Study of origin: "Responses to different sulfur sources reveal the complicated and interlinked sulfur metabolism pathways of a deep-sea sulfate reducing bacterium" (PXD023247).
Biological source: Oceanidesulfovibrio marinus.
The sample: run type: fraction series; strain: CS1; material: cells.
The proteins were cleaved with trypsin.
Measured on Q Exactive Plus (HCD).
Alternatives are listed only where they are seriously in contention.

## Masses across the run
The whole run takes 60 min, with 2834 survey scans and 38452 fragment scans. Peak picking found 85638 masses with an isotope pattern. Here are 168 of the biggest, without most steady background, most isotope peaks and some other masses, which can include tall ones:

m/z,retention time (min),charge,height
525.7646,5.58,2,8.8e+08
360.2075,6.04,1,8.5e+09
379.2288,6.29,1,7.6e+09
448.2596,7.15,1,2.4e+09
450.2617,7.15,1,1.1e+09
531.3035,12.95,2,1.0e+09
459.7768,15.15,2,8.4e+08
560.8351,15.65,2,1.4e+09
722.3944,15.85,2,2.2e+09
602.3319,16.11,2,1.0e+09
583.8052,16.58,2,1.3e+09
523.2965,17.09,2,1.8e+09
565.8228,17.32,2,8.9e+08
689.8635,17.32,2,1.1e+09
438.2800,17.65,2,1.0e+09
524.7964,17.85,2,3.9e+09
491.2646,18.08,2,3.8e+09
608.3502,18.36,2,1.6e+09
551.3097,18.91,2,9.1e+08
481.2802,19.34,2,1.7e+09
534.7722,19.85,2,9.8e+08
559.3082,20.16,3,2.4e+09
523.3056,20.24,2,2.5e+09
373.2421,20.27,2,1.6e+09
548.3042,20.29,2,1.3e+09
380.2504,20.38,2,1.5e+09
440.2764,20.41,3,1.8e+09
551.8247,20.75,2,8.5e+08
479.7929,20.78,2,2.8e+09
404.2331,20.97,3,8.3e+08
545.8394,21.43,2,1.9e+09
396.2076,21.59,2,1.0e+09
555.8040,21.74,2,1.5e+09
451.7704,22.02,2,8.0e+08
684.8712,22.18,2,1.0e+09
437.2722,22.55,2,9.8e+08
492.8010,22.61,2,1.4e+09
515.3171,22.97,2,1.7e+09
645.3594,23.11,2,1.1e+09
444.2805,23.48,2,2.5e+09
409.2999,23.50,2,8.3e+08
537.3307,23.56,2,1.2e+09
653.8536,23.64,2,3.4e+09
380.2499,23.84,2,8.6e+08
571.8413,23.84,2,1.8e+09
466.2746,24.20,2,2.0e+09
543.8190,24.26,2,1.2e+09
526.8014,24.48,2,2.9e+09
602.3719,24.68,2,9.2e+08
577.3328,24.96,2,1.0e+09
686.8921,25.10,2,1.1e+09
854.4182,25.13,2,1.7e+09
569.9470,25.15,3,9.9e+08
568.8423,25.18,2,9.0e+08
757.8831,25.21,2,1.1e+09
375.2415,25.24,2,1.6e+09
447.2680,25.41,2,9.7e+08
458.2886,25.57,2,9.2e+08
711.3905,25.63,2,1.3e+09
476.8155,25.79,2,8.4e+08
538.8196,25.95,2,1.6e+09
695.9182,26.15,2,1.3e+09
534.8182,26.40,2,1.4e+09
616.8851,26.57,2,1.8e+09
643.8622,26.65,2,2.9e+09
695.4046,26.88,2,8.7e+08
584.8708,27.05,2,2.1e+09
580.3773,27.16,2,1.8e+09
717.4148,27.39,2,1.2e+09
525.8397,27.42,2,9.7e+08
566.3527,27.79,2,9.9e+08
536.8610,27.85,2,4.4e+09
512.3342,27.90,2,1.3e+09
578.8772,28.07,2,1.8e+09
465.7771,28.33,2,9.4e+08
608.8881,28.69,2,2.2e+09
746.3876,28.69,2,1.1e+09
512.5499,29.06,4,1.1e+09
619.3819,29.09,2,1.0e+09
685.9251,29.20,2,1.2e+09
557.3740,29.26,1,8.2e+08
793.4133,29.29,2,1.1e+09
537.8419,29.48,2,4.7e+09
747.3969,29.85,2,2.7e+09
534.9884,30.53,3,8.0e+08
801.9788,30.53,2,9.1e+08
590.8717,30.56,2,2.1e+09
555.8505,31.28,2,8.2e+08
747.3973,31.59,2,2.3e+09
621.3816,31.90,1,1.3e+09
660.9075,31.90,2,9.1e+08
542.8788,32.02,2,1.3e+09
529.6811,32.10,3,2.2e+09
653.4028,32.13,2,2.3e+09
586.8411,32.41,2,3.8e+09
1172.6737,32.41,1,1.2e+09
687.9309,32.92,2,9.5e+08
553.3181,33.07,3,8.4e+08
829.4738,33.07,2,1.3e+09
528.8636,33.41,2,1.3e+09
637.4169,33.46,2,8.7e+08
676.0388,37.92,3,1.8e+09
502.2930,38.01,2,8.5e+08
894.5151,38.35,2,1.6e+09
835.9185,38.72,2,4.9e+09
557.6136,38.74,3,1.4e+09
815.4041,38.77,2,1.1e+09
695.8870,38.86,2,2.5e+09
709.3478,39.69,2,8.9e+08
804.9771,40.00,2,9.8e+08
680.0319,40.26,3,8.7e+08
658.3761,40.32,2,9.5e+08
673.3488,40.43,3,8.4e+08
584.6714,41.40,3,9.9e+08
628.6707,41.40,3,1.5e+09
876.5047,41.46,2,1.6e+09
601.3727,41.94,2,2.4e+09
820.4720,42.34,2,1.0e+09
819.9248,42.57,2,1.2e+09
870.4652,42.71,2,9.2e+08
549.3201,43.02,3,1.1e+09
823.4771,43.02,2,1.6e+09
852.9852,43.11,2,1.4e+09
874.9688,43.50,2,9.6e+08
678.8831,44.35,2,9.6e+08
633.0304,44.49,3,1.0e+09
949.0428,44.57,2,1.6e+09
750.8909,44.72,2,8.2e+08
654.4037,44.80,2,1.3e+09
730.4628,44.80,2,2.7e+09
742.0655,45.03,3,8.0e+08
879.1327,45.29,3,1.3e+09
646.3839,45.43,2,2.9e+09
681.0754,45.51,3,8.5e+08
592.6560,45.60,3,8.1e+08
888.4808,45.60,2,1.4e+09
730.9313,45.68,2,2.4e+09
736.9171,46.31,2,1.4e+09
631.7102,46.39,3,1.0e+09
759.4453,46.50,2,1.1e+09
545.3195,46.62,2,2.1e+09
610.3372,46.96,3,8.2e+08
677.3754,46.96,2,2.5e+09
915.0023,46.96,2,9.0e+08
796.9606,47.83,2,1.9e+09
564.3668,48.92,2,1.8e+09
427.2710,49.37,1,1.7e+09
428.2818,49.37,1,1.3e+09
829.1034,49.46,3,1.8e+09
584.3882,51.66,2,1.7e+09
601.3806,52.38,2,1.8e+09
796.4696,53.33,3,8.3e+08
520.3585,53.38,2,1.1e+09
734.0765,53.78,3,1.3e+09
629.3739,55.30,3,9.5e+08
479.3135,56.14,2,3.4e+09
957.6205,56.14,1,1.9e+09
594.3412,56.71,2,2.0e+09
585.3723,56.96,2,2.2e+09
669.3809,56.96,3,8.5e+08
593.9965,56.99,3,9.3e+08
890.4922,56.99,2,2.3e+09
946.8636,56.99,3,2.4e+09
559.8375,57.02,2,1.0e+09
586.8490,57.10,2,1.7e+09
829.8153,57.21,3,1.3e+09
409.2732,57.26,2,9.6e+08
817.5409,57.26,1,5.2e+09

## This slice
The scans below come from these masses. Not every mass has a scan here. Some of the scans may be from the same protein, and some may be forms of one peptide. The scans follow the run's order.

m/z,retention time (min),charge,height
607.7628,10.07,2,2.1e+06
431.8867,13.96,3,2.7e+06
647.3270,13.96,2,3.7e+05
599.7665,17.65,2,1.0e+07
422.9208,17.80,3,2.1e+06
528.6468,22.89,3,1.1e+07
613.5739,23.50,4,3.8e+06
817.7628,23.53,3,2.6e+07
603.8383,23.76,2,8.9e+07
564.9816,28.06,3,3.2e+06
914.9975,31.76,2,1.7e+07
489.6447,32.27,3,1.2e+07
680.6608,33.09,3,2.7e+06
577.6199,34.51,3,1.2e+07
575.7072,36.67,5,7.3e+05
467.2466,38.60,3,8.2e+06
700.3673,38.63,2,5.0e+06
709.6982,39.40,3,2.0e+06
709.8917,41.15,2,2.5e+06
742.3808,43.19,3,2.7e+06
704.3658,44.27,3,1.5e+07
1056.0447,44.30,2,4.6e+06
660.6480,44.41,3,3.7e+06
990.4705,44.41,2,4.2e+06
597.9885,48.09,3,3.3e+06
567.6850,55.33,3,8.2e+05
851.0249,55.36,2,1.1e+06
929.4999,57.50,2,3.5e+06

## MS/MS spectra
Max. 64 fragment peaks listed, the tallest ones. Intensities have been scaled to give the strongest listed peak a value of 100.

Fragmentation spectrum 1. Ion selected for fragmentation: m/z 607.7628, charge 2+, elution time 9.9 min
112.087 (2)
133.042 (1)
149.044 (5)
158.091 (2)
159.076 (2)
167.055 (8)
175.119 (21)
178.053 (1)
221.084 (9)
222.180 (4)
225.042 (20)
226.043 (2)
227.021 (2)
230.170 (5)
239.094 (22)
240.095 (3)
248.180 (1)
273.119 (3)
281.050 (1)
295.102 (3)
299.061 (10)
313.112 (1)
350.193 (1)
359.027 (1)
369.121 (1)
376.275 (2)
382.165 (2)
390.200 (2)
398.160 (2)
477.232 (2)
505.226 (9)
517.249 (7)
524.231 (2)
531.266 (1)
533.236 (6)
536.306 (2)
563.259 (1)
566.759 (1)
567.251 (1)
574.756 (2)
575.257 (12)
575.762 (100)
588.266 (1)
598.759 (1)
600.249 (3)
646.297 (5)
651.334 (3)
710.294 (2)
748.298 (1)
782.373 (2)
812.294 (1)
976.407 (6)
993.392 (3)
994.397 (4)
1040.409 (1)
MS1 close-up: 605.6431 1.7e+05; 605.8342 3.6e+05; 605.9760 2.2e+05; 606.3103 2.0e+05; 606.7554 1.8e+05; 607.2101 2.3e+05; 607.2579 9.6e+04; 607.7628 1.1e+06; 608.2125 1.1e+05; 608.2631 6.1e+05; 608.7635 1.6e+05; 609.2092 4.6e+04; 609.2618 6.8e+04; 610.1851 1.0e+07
Explained peaks:
m/z 175.12: y1 +R
m/z 563.26: y4 +C[Carbamidomethyl]LD
m/z 710.29: y5 +M[Oxidation]
m/z 390.20: b1 +[TMT6plex]-C[Carbamidomethyl]
m/z 505.23: b2 +D
m/z 812.29: b4 +M[Oxidation]C[Carbamidomethyl]
m/z 1040.41: b6 +LD
m/z 158.09: y1-NH3
m/z 273.12: y2-NH3
m/z 646.30: y5-CH4SO
m/z 588.27: b3-CH4SO
m/z 748.30: b4-CH4SO
m/z 976.41: b6-CH4SO
m/z 477.23: a2
m/z 575.76: parent-CH4SO++
m/z 598.76: parent-H2O++
m/z 112.09: immonium R-NH3
m/z 133.04: immonium C(cam)
m/z 230.17: tag ion
Shortlist:
- [TMT6plex]-C[Carbamidomethyl]DM[Oxidation]C[Carbamidomethyl]LDR: 0.90
Protein: Formate dehydrogenase (DQK91_10885, A0A6P1ZG33)

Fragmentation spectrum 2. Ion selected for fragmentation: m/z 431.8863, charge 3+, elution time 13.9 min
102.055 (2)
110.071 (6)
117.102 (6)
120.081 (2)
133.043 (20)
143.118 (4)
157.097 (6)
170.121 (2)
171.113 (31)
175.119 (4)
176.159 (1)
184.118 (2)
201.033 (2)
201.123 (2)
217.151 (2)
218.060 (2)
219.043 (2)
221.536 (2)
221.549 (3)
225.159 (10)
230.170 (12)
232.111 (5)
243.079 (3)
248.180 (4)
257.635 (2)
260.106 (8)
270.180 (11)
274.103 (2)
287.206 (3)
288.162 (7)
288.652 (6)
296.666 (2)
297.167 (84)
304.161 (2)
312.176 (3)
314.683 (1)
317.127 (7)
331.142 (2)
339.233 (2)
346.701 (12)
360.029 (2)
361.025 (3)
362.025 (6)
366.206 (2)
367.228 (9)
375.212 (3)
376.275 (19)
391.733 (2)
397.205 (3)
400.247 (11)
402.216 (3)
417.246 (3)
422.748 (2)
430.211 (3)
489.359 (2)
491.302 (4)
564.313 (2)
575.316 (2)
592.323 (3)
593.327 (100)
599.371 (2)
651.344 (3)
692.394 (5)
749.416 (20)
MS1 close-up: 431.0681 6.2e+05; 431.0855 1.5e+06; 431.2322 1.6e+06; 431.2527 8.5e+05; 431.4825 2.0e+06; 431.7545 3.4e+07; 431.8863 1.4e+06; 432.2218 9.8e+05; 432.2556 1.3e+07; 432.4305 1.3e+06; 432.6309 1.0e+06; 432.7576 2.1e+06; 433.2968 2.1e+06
Explained peaks:
m/z 175.12: y1 +R
m/z 304.16: y2 +E
m/z 417.25: y3 +I
m/z 564.31: y4 +F
m/z 651.34: y5 +S
m/z 367.23: b1 +[TMT6plex]-H
m/z 184.12: b1++
m/z 257.64: b2++ +M[Oxidation]
m/z 339.23: a1
m/z 102.06: immonium E
m/z 110.07: immonium H
m/z 120.08: immonium F
m/z 230.17: tag ion
Shortlist:
- [TMT6plex]-HM[Oxidation]ESFIER: 0.90
Protein: Flavodoxin family protein (E8L03_11345, A0ABX6NFV2)

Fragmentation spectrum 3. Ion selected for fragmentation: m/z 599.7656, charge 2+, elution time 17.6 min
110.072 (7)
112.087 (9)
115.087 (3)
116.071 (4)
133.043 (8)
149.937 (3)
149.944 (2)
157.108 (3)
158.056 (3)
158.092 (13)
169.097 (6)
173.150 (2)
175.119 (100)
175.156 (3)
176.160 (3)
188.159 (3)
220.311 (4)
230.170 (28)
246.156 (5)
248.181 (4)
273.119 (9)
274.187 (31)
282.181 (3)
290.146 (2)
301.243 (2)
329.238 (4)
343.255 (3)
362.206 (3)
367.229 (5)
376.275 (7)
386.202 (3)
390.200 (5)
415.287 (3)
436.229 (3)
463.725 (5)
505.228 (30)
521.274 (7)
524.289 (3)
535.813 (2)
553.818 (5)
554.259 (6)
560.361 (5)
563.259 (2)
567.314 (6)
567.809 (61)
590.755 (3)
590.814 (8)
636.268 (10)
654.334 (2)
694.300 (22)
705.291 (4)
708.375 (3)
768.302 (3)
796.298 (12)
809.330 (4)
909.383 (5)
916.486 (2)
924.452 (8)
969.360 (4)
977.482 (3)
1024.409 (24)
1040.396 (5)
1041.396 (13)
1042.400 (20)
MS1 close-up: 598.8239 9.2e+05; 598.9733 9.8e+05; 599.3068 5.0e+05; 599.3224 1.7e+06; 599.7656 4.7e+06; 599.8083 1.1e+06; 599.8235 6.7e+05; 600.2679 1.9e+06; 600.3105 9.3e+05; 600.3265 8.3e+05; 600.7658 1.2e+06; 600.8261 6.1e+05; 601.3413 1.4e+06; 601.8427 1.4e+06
Compared with scan 1, the neutral mass is about 15.99 Da lighter. The peaks in common include that scan's b1, b2, y1 and y4. Moved by the same mass: scan 1's b4 to 796.30, b6 to 1024.41, y5 to 694.30.
Explained peaks:
m/z 175.12: y1 +R
m/z 290.15: y2 +D
m/z 563.26: y4 +C[Carbamidomethyl]L
m/z 694.30: y5 +M
m/z 809.33: y6 +D
m/z 390.20: b1 +[TMT6plex]-C[Carbamidomethyl]
m/z 505.23: b2 +D
m/z 636.27: b3 +M
m/z 796.30: b4 +C[Carbamidomethyl]
m/z 909.38: b5 +L
m/z 1024.41: b6 +D
m/z 157.11: y1-H2O
m/z 158.09: y1-NH3
m/z 273.12: y2-NH3
m/z 386.20: y3-NH3
m/z 362.21: a1
m/z 768.30: a4
m/z 590.76: parent-H2O++
m/z 112.09: immonium R-NH3
m/z 133.04: immonium C(cam)
m/z 230.17: tag ion
Shortlist:
- [TMT6plex]-C[Carbamidomethyl]DMC[Carbamidomethyl]LDR: 0.99
Protein: Formate dehydrogenase (DQK91_10885, A0A6P1ZG33)

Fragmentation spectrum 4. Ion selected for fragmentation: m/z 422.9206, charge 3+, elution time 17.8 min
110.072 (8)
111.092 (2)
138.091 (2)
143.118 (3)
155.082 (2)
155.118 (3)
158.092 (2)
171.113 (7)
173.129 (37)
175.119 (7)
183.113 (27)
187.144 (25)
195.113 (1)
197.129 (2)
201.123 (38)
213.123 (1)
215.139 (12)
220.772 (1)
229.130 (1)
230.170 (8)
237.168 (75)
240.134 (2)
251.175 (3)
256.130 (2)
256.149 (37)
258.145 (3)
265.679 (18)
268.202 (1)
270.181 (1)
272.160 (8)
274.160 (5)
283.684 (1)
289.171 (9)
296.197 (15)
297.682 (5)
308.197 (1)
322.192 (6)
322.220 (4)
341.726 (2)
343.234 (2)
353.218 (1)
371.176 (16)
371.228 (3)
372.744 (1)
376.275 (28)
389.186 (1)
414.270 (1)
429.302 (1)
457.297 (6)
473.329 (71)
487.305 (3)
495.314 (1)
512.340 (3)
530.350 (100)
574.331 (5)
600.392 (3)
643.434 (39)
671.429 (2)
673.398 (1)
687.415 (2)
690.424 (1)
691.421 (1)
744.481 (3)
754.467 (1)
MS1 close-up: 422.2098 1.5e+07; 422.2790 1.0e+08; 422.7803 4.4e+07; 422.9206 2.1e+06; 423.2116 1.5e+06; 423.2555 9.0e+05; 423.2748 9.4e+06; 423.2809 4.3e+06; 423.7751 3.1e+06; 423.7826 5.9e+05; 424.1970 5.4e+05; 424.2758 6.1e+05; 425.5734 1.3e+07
Explained peaks:
m/z 175.12: y1 +R
m/z 574.33: y5
m/z 673.40: y6 +V
m/z 457.30: b3 +[TMT6plex]-GGI
m/z 297.68: b4++ +H
m/z 158.09: y1-NH3
m/z 429.30: a3
m/z 110.07: immonium H
m/z 230.17: tag ion
Shortlist:
- [TMT6plex]-GGIHVSAIQR: 0.45
- something unlisted: 0.55
Protein: Citramalate synthase (E8L03_14865, A0ABX6NJC9), if the peptide is right

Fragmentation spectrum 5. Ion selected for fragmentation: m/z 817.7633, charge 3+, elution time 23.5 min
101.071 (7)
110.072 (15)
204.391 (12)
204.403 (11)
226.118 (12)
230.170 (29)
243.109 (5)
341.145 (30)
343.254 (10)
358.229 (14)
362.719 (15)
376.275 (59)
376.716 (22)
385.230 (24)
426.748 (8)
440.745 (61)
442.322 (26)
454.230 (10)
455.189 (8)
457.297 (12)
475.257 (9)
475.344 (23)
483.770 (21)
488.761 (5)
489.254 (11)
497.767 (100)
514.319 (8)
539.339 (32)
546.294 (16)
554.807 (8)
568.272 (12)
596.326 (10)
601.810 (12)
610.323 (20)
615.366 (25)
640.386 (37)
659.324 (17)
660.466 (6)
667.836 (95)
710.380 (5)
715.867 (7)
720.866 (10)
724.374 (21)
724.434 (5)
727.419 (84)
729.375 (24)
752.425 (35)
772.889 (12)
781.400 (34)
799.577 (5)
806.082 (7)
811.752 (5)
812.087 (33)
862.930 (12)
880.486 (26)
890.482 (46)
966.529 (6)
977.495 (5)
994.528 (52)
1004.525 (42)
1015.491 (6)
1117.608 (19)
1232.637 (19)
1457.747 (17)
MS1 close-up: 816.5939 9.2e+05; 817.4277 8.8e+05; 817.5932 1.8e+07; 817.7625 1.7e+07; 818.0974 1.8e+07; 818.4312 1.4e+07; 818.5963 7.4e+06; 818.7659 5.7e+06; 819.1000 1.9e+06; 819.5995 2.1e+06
Explained peaks:
m/z 376.28: y1 +K[TMT6plex]
m/z 539.34: y2 +Y
m/z 640.39: y3 +T
m/z 727.42: y4 +S
m/z 890.48: y5 +Y
m/z 1004.53: y6 +N
m/z 1117.61: y7 +L
m/z 1232.64: y8 +D
m/z 1457.75: y10 +PQ
m/z 729.38: y10++
m/z 358.23: b1 +[TMT6plex]-Q
m/z 457.30: b2 +V
m/z 514.32: b3 +G
m/z 615.37: b4 +T
m/z 752.43: b5 +H
m/z 376.72: b5++
m/z 880.49: b6 +Q
m/z 440.75: b6++
m/z 994.53: b7 +N
m/z 497.77: b7++
m/z 546.29: b8++ +P
m/z 610.32: b9++ +Q
m/z 667.84: b10++ +D
m/z 724.37: b11++ +L
m/z 781.40: b12++ +N
m/z 862.93: b13++ +Y
m/z 720.87: y10-NH3++
m/z 977.50: b7-NH3
m/z 488.76: b7-H2O++
m/z 489.25: b7-NH3++
m/z 601.81: b9-NH3++
m/z 659.32: b10-NH3++
m/z 715.87: b11-NH3++
m/z 772.89: b12-NH3++
m/z 724.43: a5
m/z 966.53: a7
m/z 811.75: parent-H2O+++
m/z 812.09: parent-NH3+++
m/z 226.12: internal PQ
m/z 243.11: internal QN
m/z 341.15: internal PQD
m/z 454.23: internal PQDL
m/z 455.19: internal NPQD
m/z 568.27: internal PQDLN
m/z 101.07: immonium Q
m/z 110.07: immonium H
m/z 230.17: tag ion
Shortlist:
- [TMT6plex]-QVGTHQNPQDLNYSTYK[TMT6plex]: 0.99
Protein: Formate dehydrogenase (DQK91_10885, A0A6P1ZG33)

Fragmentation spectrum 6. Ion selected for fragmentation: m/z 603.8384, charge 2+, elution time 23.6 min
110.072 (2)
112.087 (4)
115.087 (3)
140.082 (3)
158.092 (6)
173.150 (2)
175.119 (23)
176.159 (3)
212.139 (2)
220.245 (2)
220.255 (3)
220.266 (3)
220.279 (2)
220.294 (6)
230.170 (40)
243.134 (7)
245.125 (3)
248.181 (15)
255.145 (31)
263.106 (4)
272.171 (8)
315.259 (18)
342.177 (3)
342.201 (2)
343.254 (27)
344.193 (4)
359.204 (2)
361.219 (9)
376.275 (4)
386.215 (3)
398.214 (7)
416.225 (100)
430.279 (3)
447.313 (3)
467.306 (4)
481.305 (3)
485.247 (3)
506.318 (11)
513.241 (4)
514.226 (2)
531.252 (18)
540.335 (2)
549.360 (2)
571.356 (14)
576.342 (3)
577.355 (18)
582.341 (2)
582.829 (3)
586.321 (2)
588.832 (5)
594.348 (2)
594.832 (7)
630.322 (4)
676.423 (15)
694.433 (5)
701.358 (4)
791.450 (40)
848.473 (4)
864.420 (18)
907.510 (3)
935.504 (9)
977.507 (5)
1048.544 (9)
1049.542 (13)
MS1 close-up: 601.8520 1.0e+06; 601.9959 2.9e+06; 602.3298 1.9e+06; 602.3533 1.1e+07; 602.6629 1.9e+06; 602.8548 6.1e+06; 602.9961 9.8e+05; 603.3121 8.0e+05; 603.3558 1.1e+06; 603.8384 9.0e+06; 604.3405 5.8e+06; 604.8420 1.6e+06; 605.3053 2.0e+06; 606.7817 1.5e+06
Explained peaks:
m/z 175.12: y1 +R
m/z 272.17: y2 +P
m/z 359.20: y3 +S
m/z 416.23: y4 +G
m/z 531.25: y5 +N[Deamidated]
m/z 630.32: y6 +V
m/z 701.36: y7 +A
m/z 864.42: y8 +Y
m/z 343.25: b1 +[TMT6plex]-I
m/z 506.32: b2 +Y
m/z 577.36: b3 +A
m/z 676.42: b4 +V
m/z 791.45: b5 +N[Deamidated]
m/z 848.47: b6 +G
m/z 935.50: b7 +S
m/z 158.09: y1-NH3
m/z 255.15: y2-NH3
m/z 342.18: y3-NH3
m/z 398.21: y4-H2O
m/z 513.24: y5-H2O
m/z 514.23: y5-NH3
m/z 315.26: a1
m/z 549.36: a3
m/z 907.51: a7
m/z 594.83: parent-H2O++
m/z 112.09: immonium R-NH3
m/z 230.17: tag ion
Shortlist:
- [TMT6plex]-IYAVN[Deamidated]GSPR: 0.99
Protein: Flavodoxin family protein (E8L03_11345, A0ABX6NFV2)

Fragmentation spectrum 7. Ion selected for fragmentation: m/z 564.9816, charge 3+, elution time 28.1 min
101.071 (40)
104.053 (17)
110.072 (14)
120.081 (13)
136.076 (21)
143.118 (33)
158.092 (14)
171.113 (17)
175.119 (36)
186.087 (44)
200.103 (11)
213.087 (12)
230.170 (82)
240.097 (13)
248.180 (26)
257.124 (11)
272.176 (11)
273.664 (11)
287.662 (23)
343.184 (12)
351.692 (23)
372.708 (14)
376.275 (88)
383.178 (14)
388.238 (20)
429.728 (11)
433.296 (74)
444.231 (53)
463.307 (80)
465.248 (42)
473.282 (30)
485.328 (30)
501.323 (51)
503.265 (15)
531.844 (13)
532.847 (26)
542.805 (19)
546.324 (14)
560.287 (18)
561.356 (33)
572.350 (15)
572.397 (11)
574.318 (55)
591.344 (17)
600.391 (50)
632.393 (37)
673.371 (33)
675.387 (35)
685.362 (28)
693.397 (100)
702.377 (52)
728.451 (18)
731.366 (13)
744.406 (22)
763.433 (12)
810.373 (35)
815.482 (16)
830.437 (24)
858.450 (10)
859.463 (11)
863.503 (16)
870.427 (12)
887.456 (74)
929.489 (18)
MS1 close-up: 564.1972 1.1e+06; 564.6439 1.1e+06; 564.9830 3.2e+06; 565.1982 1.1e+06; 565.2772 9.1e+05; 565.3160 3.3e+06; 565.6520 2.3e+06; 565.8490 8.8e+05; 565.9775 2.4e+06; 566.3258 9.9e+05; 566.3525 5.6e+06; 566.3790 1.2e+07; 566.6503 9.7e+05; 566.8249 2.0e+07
Explained peaks:
m/z 376.28: y1 +K[TMT6plex]
m/z 463.31: y2 +S
m/z 693.40: y4 +ET
m/z 863.50: y6 +GI
m/z 388.24: b2 +[TMT6plex]-TG
m/z 574.32: b3 +W
m/z 702.38: b4 +Q
m/z 830.44: b5 +Q
m/z 887.46: b6 +G
m/z 675.39: y4-H2O
m/z 870.43: b6-NH3
m/z 546.32: a3
m/z 859.46: a6
m/z 101.07: immonium Q
m/z 230.17: tag ion
Shortlist:
- [TMT6plex]-TGWQQGIETSK[TMT6plex]: 0.99
Protein: Epoxyqueuosine reductase QueH (queH, A0A6P1ZIF3)

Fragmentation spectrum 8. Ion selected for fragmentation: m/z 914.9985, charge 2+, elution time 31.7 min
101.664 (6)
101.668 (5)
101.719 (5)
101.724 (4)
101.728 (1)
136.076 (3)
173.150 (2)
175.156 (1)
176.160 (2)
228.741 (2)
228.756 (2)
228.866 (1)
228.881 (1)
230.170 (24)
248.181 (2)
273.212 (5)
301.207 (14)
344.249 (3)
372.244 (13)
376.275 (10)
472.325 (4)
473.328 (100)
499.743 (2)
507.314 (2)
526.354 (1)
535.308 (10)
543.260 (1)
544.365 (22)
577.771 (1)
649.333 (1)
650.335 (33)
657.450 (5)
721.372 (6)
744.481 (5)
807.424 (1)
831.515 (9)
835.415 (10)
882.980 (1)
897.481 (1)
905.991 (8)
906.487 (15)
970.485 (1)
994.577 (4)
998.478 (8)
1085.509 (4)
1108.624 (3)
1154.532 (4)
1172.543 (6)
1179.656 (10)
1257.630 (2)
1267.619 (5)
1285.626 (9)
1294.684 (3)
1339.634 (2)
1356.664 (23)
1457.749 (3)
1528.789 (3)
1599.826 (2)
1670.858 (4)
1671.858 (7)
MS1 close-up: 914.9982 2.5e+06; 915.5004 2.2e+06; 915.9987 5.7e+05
Explained peaks:
m/z 376.28: y1 +K[TMT6plex]
m/z 473.33: y2 +P
m/z 544.37: y3 +A
m/z 657.45: y4 +L
m/z 744.48: y5 +S
m/z 831.52: y6 +S
m/z 994.58: y7 +Y
m/z 1108.62: y8 +N
m/z 1179.66: y9 +A
m/z 1294.68: y10 +D
m/z 1457.75: y11 +Y
m/z 1528.79: y12 +A
m/z 301.21: b1 +[TMT6plex]-A
m/z 372.24: b2 +A
m/z 535.31: b3 +Y
m/z 650.34: b4 +D
m/z 721.37: b5 +A
m/z 835.42: b6 +N
m/z 998.48: b7 +Y
m/z 1085.51: b8 +S
m/z 1172.54: b9 +S
m/z 1285.63: b10 +L
m/z 1356.66: b11 +A
m/z 526.35: y3-H2O
m/z 1154.53: b9-H2O
m/z 1267.62: b10-H2O
m/z 1339.63: b11-NH3
m/z 273.21: a1
m/z 344.25: a2
m/z 507.31: a3
m/z 807.42: a6
m/z 970.49: a7
m/z 1257.63: a10
m/z 905.99: parent-H2O++
m/z 906.49: parent-NH3++
m/z 136.08: immonium Y
m/z 230.17: tag ion
Shortlist:
- [TMT6plex]-AAYDANYSSLAPK[TMT6plex]: 0.99
Protein: Flavodoxin family protein (E8L03_11345, A0ABX6NFV2)

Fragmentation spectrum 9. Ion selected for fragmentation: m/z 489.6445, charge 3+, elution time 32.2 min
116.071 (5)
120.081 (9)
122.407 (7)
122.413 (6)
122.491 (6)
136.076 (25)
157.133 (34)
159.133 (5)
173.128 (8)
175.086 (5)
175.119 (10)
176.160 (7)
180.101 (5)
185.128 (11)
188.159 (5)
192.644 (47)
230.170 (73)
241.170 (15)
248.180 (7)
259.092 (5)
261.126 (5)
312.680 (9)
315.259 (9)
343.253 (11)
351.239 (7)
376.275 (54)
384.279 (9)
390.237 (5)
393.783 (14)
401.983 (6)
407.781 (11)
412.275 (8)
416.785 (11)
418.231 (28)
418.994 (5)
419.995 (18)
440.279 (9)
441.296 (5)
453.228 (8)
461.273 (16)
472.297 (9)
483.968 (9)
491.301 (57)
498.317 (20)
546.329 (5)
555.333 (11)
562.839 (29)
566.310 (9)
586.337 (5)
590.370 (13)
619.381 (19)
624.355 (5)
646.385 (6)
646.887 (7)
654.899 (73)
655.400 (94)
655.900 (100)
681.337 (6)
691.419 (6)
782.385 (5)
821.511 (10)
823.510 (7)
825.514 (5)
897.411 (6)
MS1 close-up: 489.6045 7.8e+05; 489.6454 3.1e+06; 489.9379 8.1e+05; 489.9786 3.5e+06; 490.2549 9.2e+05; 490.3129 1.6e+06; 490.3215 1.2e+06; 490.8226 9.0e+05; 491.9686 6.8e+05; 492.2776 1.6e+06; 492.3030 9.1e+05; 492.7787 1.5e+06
Explained peaks: none made
Shortlist: none found

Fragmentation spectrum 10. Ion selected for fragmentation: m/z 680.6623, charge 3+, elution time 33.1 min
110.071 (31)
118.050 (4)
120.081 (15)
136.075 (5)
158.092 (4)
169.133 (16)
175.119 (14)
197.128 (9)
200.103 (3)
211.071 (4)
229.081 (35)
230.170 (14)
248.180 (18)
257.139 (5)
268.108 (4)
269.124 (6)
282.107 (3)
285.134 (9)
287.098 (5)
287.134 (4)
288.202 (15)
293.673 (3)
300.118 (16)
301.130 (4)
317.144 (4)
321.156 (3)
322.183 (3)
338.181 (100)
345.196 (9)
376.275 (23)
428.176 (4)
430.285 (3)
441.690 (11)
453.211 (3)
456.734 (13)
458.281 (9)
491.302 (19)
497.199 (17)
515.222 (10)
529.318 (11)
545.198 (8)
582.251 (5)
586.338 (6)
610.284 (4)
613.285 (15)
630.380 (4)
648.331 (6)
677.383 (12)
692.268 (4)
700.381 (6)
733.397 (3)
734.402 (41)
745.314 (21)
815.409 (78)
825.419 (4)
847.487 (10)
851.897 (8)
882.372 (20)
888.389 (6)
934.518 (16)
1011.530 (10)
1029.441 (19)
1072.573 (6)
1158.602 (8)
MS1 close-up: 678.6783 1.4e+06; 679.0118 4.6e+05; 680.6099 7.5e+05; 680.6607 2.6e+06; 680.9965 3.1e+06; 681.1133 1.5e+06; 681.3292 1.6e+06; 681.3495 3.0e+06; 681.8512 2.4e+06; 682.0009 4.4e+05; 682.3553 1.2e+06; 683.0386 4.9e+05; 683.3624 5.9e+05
Explained peaks:
m/z 175.12: y1 +R
m/z 338.18: y2 +Y
m/z 453.21: y3 +D
m/z 582.25: y4 +E
m/z 745.31: y5 +Y
m/z 882.37: y6 +H
m/z 441.69: y6++
m/z 1029.44: y7 +F
m/z 515.22: y7++
m/z 613.29: y9++ +PV
m/z 345.20: b1 +[TMT6plex]-D
m/z 458.28: b2 +I
m/z 529.32: b3 +A
m/z 586.34: b4 +G
m/z 700.38: b6 +GG
m/z 815.41: b7 +D
m/z 1011.53: b9 +PV
m/z 1158.60: b10 +F
m/z 648.33: b11++ +H
m/z 851.90: b14++ +YED
m/z 158.09: y1-NH3
m/z 321.16: y2-NH3
m/z 430.29: a2
m/z 169.13: internal PV-CO
m/z 197.13: internal PV
m/z 257.14: internal FH-CO
m/z 285.13: internal FH
m/z 287.10: internal GGGD
m/z 301.13: internal HY
m/z 545.20: internal HYED
m/z 110.07: immonium H
m/z 120.08: immonium F
m/z 136.08: immonium Y
m/z 230.17: tag ion
Shortlist:
- [TMT6plex]-DIAGGGDPVFHYEDYR: 0.99
Protein: Epoxyqueuosine reductase QueH (queH, A0A6P1ZIF3)

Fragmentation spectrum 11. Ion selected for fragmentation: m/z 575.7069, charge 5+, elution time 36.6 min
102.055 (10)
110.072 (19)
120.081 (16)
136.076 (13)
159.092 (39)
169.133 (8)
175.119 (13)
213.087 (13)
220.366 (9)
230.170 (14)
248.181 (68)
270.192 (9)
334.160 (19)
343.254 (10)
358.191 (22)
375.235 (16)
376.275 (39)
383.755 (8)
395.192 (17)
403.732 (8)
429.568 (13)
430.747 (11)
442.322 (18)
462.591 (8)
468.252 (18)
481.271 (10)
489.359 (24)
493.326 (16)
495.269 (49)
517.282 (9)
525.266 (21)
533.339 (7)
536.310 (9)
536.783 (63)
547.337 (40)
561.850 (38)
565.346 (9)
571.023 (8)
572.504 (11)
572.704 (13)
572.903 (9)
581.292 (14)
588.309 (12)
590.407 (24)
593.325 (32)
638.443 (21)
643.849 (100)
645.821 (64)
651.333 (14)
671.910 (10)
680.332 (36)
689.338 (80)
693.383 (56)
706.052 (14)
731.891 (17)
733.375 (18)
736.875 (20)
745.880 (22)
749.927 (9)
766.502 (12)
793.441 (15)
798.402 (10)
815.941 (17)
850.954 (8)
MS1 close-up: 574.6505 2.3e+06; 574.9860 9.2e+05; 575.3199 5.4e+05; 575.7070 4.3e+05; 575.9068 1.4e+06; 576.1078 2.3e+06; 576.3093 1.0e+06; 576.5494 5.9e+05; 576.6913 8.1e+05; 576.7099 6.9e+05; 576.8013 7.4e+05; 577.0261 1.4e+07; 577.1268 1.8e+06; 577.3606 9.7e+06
Explained peaks: none made
Shortlist: no peptide assigned

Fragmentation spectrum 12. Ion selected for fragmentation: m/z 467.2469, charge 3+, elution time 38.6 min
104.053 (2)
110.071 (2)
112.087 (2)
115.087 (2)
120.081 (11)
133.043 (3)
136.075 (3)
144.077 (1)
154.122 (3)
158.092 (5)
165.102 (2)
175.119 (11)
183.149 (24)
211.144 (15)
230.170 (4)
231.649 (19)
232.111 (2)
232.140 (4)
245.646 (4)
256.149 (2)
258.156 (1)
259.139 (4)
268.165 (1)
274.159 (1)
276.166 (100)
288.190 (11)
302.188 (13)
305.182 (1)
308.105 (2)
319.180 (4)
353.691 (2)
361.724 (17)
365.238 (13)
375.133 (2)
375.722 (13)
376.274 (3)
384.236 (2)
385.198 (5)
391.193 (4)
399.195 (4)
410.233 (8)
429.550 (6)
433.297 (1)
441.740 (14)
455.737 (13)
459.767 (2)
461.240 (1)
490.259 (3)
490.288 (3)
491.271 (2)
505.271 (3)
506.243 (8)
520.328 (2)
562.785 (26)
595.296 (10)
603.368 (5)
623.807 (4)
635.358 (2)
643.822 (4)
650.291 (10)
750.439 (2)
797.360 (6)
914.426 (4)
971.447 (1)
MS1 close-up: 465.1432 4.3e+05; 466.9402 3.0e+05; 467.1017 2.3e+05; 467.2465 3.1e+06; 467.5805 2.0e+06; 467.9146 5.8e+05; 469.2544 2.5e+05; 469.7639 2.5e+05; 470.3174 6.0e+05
Explained peaks:
m/z 175.12: y1 +R
m/z 490.26: y4 +SEV
m/z 158.09: y1-NH3
m/z 461.24: parent-H2O+++
m/z 112.09: immonium R-NH3
m/z 120.08: immonium F
m/z 133.04: immonium C(cam)
m/z 136.08: immonium Y
m/z 230.17: tag ion
Shortlist:
- [TMT6plex]-FYPC[Carbamidomethyl]ISEVR: 0.85
- something unlisted: 0.15
Protein: Citramalate synthase (E8L03_14865, A0ABX6NJC9)

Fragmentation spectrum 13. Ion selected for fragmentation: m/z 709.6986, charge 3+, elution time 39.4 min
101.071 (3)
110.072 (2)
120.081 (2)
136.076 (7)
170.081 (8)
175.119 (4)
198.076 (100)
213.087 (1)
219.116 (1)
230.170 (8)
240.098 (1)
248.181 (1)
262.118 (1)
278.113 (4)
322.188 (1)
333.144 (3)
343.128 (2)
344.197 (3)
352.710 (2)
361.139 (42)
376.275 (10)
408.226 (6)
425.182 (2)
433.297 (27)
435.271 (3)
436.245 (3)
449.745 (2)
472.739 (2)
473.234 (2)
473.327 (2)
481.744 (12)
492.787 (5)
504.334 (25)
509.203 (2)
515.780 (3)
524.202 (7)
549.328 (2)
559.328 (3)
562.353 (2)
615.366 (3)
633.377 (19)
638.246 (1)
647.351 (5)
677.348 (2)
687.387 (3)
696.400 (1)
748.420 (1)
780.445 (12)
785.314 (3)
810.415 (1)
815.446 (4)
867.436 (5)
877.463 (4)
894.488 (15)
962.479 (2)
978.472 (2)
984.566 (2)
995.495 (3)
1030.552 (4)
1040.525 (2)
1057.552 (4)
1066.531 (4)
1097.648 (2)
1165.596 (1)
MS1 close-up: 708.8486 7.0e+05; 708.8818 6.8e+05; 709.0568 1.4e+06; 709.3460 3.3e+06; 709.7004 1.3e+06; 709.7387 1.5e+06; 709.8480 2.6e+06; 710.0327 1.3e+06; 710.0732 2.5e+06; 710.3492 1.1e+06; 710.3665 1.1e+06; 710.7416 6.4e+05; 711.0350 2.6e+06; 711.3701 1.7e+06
Explained peaks:
m/z 175.12: y1 +R
m/z 322.19: y2 +F
m/z 435.27: y3 +I
m/z 647.35: y5 +PD
m/z 810.42: y6 +Y
m/z 867.44: y7 +G
m/z 995.50: y8 +Q
m/z 1066.53: y9 +A
m/z 1165.60: y10 +V
m/z 559.33: b3 +[TMT6plex]-VTE
m/z 687.39: b4 +Q
m/z 815.45: b5 +Q
m/z 962.48: b6 +M[Oxidation]
m/z 978.47: y8-NH3
m/z 101.07: immonium Q
m/z 120.08: immonium F
m/z 136.08: immonium Y
m/z 230.17: tag ion
Shortlist:
- [TMT6plex]-VTEQQM[Oxidation]VAQGYPDIFR: 0.90
Protein: Flavodoxin family protein (E8L03_11345, A0ABX6NFV2)

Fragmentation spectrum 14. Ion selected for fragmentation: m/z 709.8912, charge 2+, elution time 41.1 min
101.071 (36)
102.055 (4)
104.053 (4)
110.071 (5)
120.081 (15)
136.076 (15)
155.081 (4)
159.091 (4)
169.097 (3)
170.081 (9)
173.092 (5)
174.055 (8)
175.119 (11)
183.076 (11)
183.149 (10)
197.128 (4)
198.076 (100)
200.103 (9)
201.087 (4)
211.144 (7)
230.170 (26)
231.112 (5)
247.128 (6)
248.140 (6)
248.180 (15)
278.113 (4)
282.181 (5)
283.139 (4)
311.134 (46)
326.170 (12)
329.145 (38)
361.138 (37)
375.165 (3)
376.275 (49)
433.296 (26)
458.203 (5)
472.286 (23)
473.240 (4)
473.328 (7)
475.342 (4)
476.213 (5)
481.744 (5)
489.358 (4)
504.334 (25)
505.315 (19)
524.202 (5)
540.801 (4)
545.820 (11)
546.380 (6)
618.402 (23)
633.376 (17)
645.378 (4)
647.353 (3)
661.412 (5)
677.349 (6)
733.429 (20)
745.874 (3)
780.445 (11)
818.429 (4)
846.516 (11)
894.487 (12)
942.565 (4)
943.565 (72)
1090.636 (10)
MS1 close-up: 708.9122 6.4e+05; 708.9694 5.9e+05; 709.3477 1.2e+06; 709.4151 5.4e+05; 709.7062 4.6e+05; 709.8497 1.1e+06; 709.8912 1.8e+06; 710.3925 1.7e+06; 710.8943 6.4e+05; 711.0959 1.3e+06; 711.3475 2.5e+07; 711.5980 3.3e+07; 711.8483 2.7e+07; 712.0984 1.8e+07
Explained peaks:
m/z 376.28: y1 +K[TMT6plex]
m/z 505.32: y2 +E
m/z 618.40: y3 +L
m/z 733.43: y4 +D
m/z 846.52: y5 +L
m/z 943.57: y6 +P
m/z 472.29: y6++
m/z 1090.64: y7 +F
m/z 545.82: y7++
m/z 201.09: b2 +EA
m/z 329.15: b3 +Q
m/z 476.21: b4 +F
m/z 183.08: b2-H2O
m/z 311.13: b3-H2O
m/z 458.20: b4-H2O
m/z 102.06: a1
m/z 173.09: a2
m/z 183.15: internal PL-CO
m/z 200.10: internal AQ
m/z 211.14: internal PL
m/z 326.17: internal PLD
m/z 473.24: internal FPLD
m/z 101.07: immonium Q
m/z 120.08: immonium F
m/z 230.17: tag ion
Shortlist:
- EAQFPLDLEK[TMT6plex]: 0.99
Protein: Flavodoxin family protein (E8L03_11345, A0ABX6NFV2)

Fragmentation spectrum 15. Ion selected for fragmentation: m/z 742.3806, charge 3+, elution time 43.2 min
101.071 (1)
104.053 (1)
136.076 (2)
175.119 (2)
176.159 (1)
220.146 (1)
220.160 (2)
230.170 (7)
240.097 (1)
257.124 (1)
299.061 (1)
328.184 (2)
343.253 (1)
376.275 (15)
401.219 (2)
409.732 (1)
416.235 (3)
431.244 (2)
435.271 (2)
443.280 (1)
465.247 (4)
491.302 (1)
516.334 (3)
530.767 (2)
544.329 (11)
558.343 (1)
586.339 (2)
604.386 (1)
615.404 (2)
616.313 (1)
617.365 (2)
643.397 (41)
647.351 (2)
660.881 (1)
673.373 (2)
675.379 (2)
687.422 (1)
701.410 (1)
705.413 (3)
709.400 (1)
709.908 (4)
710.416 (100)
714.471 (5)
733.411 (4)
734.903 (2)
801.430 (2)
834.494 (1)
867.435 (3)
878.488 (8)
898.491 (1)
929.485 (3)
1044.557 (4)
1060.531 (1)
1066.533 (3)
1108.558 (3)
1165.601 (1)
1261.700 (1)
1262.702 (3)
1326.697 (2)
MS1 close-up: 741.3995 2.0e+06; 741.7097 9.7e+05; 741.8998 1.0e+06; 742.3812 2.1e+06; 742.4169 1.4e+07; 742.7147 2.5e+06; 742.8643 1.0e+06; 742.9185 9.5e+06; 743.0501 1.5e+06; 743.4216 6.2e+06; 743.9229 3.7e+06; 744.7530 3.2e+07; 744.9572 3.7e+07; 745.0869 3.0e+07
Relative to scan 13, this peptide measures about 98.05 Da heavier. Shared peaks include that scan's y1, y3, y5, y7, y9 and y10. Moved by the same mass: scan 13's b6 to 1060.53 (b7 here).
Explained peaks:
m/z 175.12: y1 +R
m/z 435.27: y3 +IF
m/z 647.35: y5 +PD
m/z 867.44: y7 +GY
m/z 1066.53: y9 +AQ
m/z 1165.60: y10 +V
m/z 443.28: b2 +[TMT6plex]-NV
m/z 544.33: b3 +T
m/z 673.37: b4 +E
m/z 801.43: b5 +Q
m/z 929.49: b6 +Q
m/z 1060.53: b7 +M
m/z 516.33: a3
m/z 101.07: immonium Q
m/z 104.05: immonium M
m/z 136.08: immonium Y
m/z 230.17: tag ion
Shortlist:
- [TMT6plex]-NVTEQQMVAQGYPDIFR: 0.90
Protein: Flavodoxin family protein (E8L03_11345, A0ABX6NFV2)

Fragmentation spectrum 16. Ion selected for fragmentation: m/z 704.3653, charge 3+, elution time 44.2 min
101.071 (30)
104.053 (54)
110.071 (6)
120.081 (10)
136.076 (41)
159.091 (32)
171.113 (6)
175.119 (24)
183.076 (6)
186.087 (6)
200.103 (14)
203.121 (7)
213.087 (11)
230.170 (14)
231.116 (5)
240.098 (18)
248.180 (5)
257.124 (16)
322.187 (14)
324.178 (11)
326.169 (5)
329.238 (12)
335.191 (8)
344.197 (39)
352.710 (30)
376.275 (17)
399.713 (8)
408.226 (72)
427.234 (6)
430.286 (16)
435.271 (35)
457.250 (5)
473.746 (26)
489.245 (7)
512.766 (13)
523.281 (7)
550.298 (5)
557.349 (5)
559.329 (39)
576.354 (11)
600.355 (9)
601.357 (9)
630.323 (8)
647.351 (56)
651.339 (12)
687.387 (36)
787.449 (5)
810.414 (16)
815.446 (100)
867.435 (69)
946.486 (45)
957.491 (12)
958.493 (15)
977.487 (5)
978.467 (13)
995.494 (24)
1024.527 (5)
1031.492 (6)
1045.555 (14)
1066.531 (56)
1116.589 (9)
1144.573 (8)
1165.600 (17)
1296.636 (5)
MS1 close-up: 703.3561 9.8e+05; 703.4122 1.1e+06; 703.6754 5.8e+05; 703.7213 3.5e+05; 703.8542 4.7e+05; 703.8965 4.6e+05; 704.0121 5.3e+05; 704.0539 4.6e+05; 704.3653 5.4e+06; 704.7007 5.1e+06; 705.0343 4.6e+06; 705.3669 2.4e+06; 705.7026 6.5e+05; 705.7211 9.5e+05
Compared with scan 13, the neutral mass is about 16.00 Da lighter. Recurring here: that scan's y2, y3, y5, y6, y7, y8, y9 and y10. Moved by the same mass: that scan's b6 to 946.49.
Explained peaks:
m/z 175.12: y1 +R
m/z 322.19: y2 +F
m/z 435.27: y3 +I
m/z 550.30: y4 +D
m/z 647.35: y5 +P
m/z 324.18: y5++
m/z 810.41: y6 +Y
m/z 867.44: y7 +G
m/z 995.49: y8 +Q
m/z 1066.53: y9 +A
m/z 1165.60: y10 +V
m/z 1296.64: y11 +M
m/z 329.24: b1 +[TMT6plex]-V
m/z 430.29: b2 +T
m/z 559.33: b3 +E
m/z 687.39: b4 +Q
m/z 815.45: b5 +Q
m/z 946.49: b6 +M
m/z 1045.56: b7 +V
m/z 1116.59: b8 +A
m/z 630.32: y5-NH3
m/z 977.49: y8-H2O
m/z 978.47: y8-NH3
m/z 489.25: y8-H2O++
m/z 787.45: a5
m/z 171.11: internal VA
m/z 186.09: internal QG
m/z 200.10: internal AQ
m/z 203.12: internal MV-CO
m/z 213.09: internal PD
m/z 231.12: internal MV
m/z 257.12: internal QQ
m/z 326.17: internal PDI
m/z 101.07: immonium Q
m/z 104.05: immonium M
m/z 120.08: immonium F
m/z 136.08: immonium Y
m/z 230.17: tag ion
Shortlist:
- [TMT6plex]-VTEQQMVAQGYPDIFR: 0.99
Protein: Flavodoxin family protein (E8L03_11345, A0ABX6NFV2)

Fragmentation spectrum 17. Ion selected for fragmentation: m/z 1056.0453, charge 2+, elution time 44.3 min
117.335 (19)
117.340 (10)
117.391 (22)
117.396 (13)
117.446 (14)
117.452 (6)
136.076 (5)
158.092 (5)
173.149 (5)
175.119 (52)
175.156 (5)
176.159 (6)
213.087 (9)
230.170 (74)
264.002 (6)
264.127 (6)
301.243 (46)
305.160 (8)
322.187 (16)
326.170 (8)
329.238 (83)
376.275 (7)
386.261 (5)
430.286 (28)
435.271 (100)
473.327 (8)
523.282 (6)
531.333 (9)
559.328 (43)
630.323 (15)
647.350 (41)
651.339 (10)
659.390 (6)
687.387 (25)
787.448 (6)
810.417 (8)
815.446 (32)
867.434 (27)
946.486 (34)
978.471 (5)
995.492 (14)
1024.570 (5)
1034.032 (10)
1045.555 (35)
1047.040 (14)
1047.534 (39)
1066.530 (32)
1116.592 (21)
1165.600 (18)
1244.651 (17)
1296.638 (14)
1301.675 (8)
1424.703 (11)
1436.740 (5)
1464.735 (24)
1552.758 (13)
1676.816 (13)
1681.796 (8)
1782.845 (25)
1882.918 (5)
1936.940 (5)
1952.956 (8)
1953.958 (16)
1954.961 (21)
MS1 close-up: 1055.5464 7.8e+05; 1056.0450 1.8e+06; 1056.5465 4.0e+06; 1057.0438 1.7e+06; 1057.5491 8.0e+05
The same neutral mass as scan 16, in a different charge state and at about the same time. Shared peaks include scan 16's y3, y5, y6, y7, y8, y9, y10 and y11.
Explained peaks:
m/z 175.12: y1 +R
m/z 322.19: y2 +F
m/z 435.27: y3 +I
m/z 647.35: y5 +PD
m/z 810.42: y6 +Y
m/z 867.43: y7 +G
m/z 995.49: y8 +Q
m/z 1066.53: y9 +A
m/z 1165.60: y10 +V
m/z 1296.64: y11 +M
m/z 1424.70: y12 +Q
m/z 1552.76: y13 +Q
m/z 1681.80: y14 +E
m/z 1782.85: y15 +T
m/z 329.24: b1 +[TMT6plex]-V
m/z 430.29: b2 +T
m/z 559.33: b3 +E
m/z 687.39: b4 +Q
m/z 815.45: b5 +Q
m/z 946.49: b6 +M
m/z 1045.56: b7 +V
m/z 1116.59: b8 +A
m/z 1244.65: b9 +Q
m/z 1301.68: b10 +G
m/z 1464.74: b11 +Y
m/z 1676.82: b13 +PD
m/z 158.09: y1-NH3
m/z 305.16: y2-NH3
m/z 630.32: y5-NH3
m/z 978.47: y8-NH3
m/z 301.24: a1
m/z 531.33: a3
m/z 659.39: a4
m/z 787.45: a5
m/z 1436.74: a11
m/z 1047.04: parent-H2O++
m/z 1047.53: parent-NH3++
m/z 213.09: internal PD
m/z 326.17: internal PDI
m/z 136.08: immonium Y
m/z 230.17: tag ion
Shortlist:
- [TMT6plex]-VTEQQMVAQGYPDIFR: 0.99
Protein: Flavodoxin family protein (E8L03_11345, A0ABX6NFV2)

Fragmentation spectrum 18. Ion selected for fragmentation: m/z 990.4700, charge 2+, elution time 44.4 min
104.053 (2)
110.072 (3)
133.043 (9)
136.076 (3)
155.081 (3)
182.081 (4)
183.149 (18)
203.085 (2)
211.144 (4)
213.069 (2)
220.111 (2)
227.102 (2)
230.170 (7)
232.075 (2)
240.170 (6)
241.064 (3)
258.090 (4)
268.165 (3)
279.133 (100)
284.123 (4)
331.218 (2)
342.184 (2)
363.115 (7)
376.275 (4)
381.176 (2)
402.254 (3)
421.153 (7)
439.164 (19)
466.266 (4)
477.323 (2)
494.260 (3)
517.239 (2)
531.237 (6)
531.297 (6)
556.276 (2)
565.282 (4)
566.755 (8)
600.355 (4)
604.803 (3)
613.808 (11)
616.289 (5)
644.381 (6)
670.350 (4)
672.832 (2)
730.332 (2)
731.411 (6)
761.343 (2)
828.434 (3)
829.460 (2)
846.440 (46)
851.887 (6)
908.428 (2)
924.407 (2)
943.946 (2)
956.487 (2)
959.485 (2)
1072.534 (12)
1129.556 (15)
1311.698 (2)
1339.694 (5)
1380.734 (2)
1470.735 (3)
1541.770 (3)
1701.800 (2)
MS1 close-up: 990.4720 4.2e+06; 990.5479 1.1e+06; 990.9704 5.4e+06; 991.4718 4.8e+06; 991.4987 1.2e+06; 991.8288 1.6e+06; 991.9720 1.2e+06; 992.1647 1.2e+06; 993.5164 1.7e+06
Explained peaks:
m/z 182.08: y1 +Y
m/z 279.13: y2 +P
m/z 439.16: y3 +C[Carbamidomethyl]
m/z 331.22: b1 +[TMT6plex]-T
m/z 402.25: b2 +A
m/z 531.30: b3 +E
m/z 644.38: b4 +L
m/z 731.41: b5 +S
m/z 846.44: b6 +D
m/z 1072.53: b8 +PE
m/z 1129.56: b9 +G
m/z 1339.69: b11 +PI
m/z 1470.74: b12 +M
m/z 1541.77: b13 +A
m/z 1701.80: b14 +C[Carbamidomethyl]
m/z 421.15: y3-H2O
m/z 828.43: b6-H2O
m/z 1311.70: a11
m/z 155.08: internal GP
m/z 183.15: internal PI-CO
m/z 203.09: internal MA
m/z 211.14: internal PI
m/z 227.10: internal PE
m/z 232.08: internal AC[Carbamidomethyl]
m/z 258.09: internal C[Carbamidomethyl]P
m/z 268.17: internal GPI
m/z 284.12: internal PEG
m/z 342.18: internal PIM
m/z 363.12: internal MAC[Carbamidomethyl]
m/z 381.18: internal PEGP
m/z 494.26: internal PEGPI
m/z 104.05: immonium M
m/z 133.04: immonium C(cam)
m/z 136.08: immonium Y
m/z 230.17: tag ion
Shortlist:
- [TMT6plex]-TAELSDPEGPIMAC[Carbamidomethyl]PY: 0.99
Protein: Formate dehydrogenase (DQK91_10885, A0A6P1ZG33)

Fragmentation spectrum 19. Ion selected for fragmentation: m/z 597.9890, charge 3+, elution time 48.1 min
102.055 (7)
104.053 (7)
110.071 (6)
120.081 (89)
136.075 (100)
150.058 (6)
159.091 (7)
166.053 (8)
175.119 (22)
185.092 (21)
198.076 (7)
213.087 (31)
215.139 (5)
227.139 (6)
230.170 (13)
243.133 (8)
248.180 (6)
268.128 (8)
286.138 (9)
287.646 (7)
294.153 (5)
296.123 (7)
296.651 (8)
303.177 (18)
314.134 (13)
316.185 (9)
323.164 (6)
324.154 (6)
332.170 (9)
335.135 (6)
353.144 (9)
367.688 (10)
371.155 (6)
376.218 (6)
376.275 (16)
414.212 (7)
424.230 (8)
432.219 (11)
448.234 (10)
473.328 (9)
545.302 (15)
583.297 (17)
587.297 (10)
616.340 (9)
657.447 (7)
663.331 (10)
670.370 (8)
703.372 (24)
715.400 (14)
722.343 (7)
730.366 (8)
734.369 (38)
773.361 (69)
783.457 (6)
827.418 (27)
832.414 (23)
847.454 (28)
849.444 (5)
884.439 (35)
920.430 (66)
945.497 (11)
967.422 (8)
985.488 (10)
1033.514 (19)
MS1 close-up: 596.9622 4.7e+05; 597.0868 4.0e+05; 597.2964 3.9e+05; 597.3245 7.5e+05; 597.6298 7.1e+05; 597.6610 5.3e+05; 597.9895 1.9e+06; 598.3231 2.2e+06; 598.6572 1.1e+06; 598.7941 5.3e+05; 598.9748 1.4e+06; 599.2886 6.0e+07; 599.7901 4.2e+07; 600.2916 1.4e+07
Explained peaks:
m/z 175.12: y1 +R
m/z 303.18: y3 +GA
m/z 432.22: y4 +E
m/z 545.30: y5 +L
m/z 616.34: y6 +A
m/z 703.37: y7 +S
m/z 832.41: y8 +E
m/z 945.50: y9 +L
m/z 663.33: b4
m/z 734.37: b5 +A
m/z 847.45: b6 +L
m/z 414.21: y4-H2O
m/z 670.37: b5-CH4SO
m/z 783.46: b6-CH4SO
m/z 102.06: immonium E
m/z 104.05: immonium M
m/z 230.17: tag ion
Shortlist:
- [TMT6plex]-M[Oxidation]NTAALLESALEGAR: 0.99
Protein: Flavodoxin family protein (E8L03_11345, A0ABX6NFV2)

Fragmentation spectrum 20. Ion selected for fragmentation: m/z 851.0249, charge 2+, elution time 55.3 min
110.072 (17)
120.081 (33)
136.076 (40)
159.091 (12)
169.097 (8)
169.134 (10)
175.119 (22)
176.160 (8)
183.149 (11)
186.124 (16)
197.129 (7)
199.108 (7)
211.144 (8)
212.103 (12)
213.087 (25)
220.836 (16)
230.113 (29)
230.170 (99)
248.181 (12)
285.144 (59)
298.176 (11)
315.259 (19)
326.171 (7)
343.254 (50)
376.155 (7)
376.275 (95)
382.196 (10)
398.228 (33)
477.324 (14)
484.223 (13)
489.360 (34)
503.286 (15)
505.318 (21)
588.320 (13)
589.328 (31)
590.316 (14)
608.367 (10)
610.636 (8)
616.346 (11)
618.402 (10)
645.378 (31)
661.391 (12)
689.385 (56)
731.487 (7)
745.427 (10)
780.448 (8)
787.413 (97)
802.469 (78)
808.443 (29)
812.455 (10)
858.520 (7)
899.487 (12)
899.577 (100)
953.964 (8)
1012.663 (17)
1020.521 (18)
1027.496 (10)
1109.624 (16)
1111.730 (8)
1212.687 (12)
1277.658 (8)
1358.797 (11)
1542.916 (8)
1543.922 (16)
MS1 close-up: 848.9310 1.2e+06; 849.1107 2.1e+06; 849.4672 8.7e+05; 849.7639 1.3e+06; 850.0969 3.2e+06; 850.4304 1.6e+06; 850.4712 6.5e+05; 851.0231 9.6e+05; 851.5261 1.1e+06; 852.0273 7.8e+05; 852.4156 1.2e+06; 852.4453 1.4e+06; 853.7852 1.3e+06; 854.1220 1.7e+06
Explained peaks:
m/z 376.28: y1 +K[TMT6plex]
m/z 489.36: y2 +L
m/z 618.40: y3 +E
m/z 731.49: y4 +L
m/z 899.58: y6 +PA
m/z 1012.66: y7 +I
m/z 1111.73: y8 +V
m/z 1358.80: y10 +C[Carbamidomethyl]S
m/z 343.25: b1 +[TMT6plex]-L
m/z 503.29: b2 +C[Carbamidomethyl]
m/z 590.32: b3 +S
m/z 689.39: b4 +V
m/z 802.47: b5 +I
m/z 1212.69: b9
m/z 315.26: a1
m/z 661.39: a4
m/z 230.17: tag ion
Shortlist:
- [TMT6plex]-LC[Carbamidomethyl]SVIPALELK[TMT6plex]: 0.99
Protein: Citramalate synthase (E8L03_14865, A0ABX6NJC9)

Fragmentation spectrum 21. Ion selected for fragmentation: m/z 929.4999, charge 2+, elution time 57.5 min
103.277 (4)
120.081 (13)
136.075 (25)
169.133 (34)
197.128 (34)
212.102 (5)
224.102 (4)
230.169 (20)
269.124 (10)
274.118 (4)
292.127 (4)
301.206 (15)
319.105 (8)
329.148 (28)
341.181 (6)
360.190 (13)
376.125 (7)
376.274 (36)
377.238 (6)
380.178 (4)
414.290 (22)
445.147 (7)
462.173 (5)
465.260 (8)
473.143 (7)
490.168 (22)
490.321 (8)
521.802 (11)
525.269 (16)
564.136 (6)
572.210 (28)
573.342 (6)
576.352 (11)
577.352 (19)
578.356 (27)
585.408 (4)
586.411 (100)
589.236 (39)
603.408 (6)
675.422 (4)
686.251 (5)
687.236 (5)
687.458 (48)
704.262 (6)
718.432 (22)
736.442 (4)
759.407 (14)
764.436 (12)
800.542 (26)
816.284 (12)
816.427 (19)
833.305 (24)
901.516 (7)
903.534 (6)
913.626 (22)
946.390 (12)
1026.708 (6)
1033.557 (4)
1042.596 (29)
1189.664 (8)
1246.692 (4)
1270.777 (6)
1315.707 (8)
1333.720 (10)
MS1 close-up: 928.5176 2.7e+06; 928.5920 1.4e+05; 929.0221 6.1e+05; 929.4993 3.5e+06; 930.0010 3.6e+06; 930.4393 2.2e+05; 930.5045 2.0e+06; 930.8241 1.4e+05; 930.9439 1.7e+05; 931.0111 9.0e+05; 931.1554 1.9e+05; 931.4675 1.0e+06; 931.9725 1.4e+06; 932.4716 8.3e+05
Explained peaks:
m/z 329.15: y2 +YF
m/z 525.27: y4 +PV
m/z 573.34: b3 +[TMT6plex]-LTE
m/z 759.41: b5 +AD
m/z 816.43: b6 +G
m/z 1042.60: b8 +II
m/z 1189.66: b9 +F
m/z 1246.69: b10 +G
m/z 1333.72: b11 +S
m/z 1315.71: b11-H2O
m/z 120.08: immonium F
m/z 136.08: immonium Y
m/z 230.17: tag ion
Shortlist:
- [TMT6plex]-LTEADGIIFGSPVYF: 0.99
Protein: Flavodoxin family protein (E8L03_11345, A0ABX6NFV2)

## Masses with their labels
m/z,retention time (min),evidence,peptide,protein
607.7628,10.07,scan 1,[TMT6plex]-C[Carbamidomethyl]DM[Oxidation]C[Carbamidomethyl]LDR,Formate dehydrogenase (A0A6P1ZG33)
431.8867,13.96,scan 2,[TMT6plex]-HM[Oxidation]ESFIER,Flavodoxin family protein (A0ABX6NFV2)
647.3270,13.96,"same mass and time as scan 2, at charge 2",[TMT6plex]-HM[Oxidation]ESFIER,Flavodoxin family protein (A0ABX6NFV2)
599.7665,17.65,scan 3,[TMT6plex]-C[Carbamidomethyl]DMC[Carbamidomethyl]LDR,Formate dehydrogenase (A0A6P1ZG33)
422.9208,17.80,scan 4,[TMT6plex]-GGIHVSAIQR (only a guess),"Citramalate synthase (A0ABX6NJC9), if the peptide is right"
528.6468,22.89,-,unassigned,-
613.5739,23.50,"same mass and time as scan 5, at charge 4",[TMT6plex]-QVGTHQNPQDLNYSTYK[TMT6plex],Formate dehydrogenase (A0A6P1ZG33)
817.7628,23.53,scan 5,[TMT6plex]-QVGTHQNPQDLNYSTYK[TMT6plex],Formate dehydrogenase (A0A6P1ZG33)
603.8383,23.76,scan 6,[TMT6plex]-IYAVN[Deamidated]GSPR,Flavodoxin family protein (A0ABX6NFV2)
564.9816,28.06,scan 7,[TMT6plex]-TGWQQGIETSK[TMT6plex],queH
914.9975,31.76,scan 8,[TMT6plex]-AAYDANYSSLAPK[TMT6plex],Flavodoxin family protein (A0ABX6NFV2)
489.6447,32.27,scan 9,unassigned,-
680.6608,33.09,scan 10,[TMT6plex]-DIAGGGDPVFHYEDYR,queH
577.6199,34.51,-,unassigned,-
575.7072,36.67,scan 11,unassigned,-
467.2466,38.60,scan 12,[TMT6plex]-FYPC[Carbamidomethyl]ISEVR,Citramalate synthase (A0ABX6NJC9)
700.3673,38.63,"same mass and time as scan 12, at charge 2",[TMT6plex]-FYPC[Carbamidomethyl]ISEVR,Citramalate synthase (A0ABX6NJC9)
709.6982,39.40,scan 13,[TMT6plex]-VTEQQM[Oxidation]VAQGYPDIFR,Flavodoxin family protein (A0ABX6NFV2)
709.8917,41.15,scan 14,EAQFPLDLEK[TMT6plex],Flavodoxin family protein (A0ABX6NFV2)
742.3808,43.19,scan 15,[TMT6plex]-NVTEQQMVAQGYPDIFR,Flavodoxin family protein (A0ABX6NFV2)
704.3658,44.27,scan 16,[TMT6plex]-VTEQQMVAQGYPDIFR,Flavodoxin family protein (A0ABX6NFV2)
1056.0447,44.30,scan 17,[TMT6plex]-VTEQQMVAQGYPDIFR,Flavodoxin family protein (A0ABX6NFV2)
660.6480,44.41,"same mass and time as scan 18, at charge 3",[TMT6plex]-TAELSDPEGPIMAC[Carbamidomethyl]PY,Formate dehydrogenase (A0A6P1ZG33)
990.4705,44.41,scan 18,[TMT6plex]-TAELSDPEGPIMAC[Carbamidomethyl]PY,Formate dehydrogenase (A0A6P1ZG33)
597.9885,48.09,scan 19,[TMT6plex]-M[Oxidation]NTAALLESALEGAR,Flavodoxin family protein (A0ABX6NFV2)
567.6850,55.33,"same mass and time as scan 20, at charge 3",[TMT6plex]-LC[Carbamidomethyl]SVIPALELK[TMT6plex],Citramalate synthase (A0ABX6NJC9)
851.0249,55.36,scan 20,[TMT6plex]-LC[Carbamidomethyl]SVIPALELK[TMT6plex],Citramalate synthase (A0ABX6NJC9)
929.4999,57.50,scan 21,[TMT6plex]-LTEADGIIFGSPVYF,Flavodoxin family protein (A0ABX6NFV2)

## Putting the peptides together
- Scans 1, 3, 5 and 18: 3 peptides of Formate dehydrogenase (DQK91_10885, A0A6P1ZG33). These scans cover residues 35-51, 108-123 and 138-144 of its 241 residues.
- Scans 2, 6, 8, 13, 14, 15, 16, 17, 19 and 21: 8 peptides of Flavodoxin family protein (E8L03_11345, A0ABX6NFV2). These scans cover residues 3-11, 14-28, 80-94, 113-125, 136-160 and 197-206 of its 216 residues.
- Scans 7 and 10: 2 peptides of Epoxyqueuosine reductase QueH (queH, A0A6P1ZIF3). These scans cover residues 131-157 of its 187 residues.
- Scans 12 and 20: 2 peptides of Citramalate synthase (E8L03_14865, A0ABX6NJC9). These scans cover residues 245-255 and 454-462 of its 536 residues. Scan 4 may belong here too.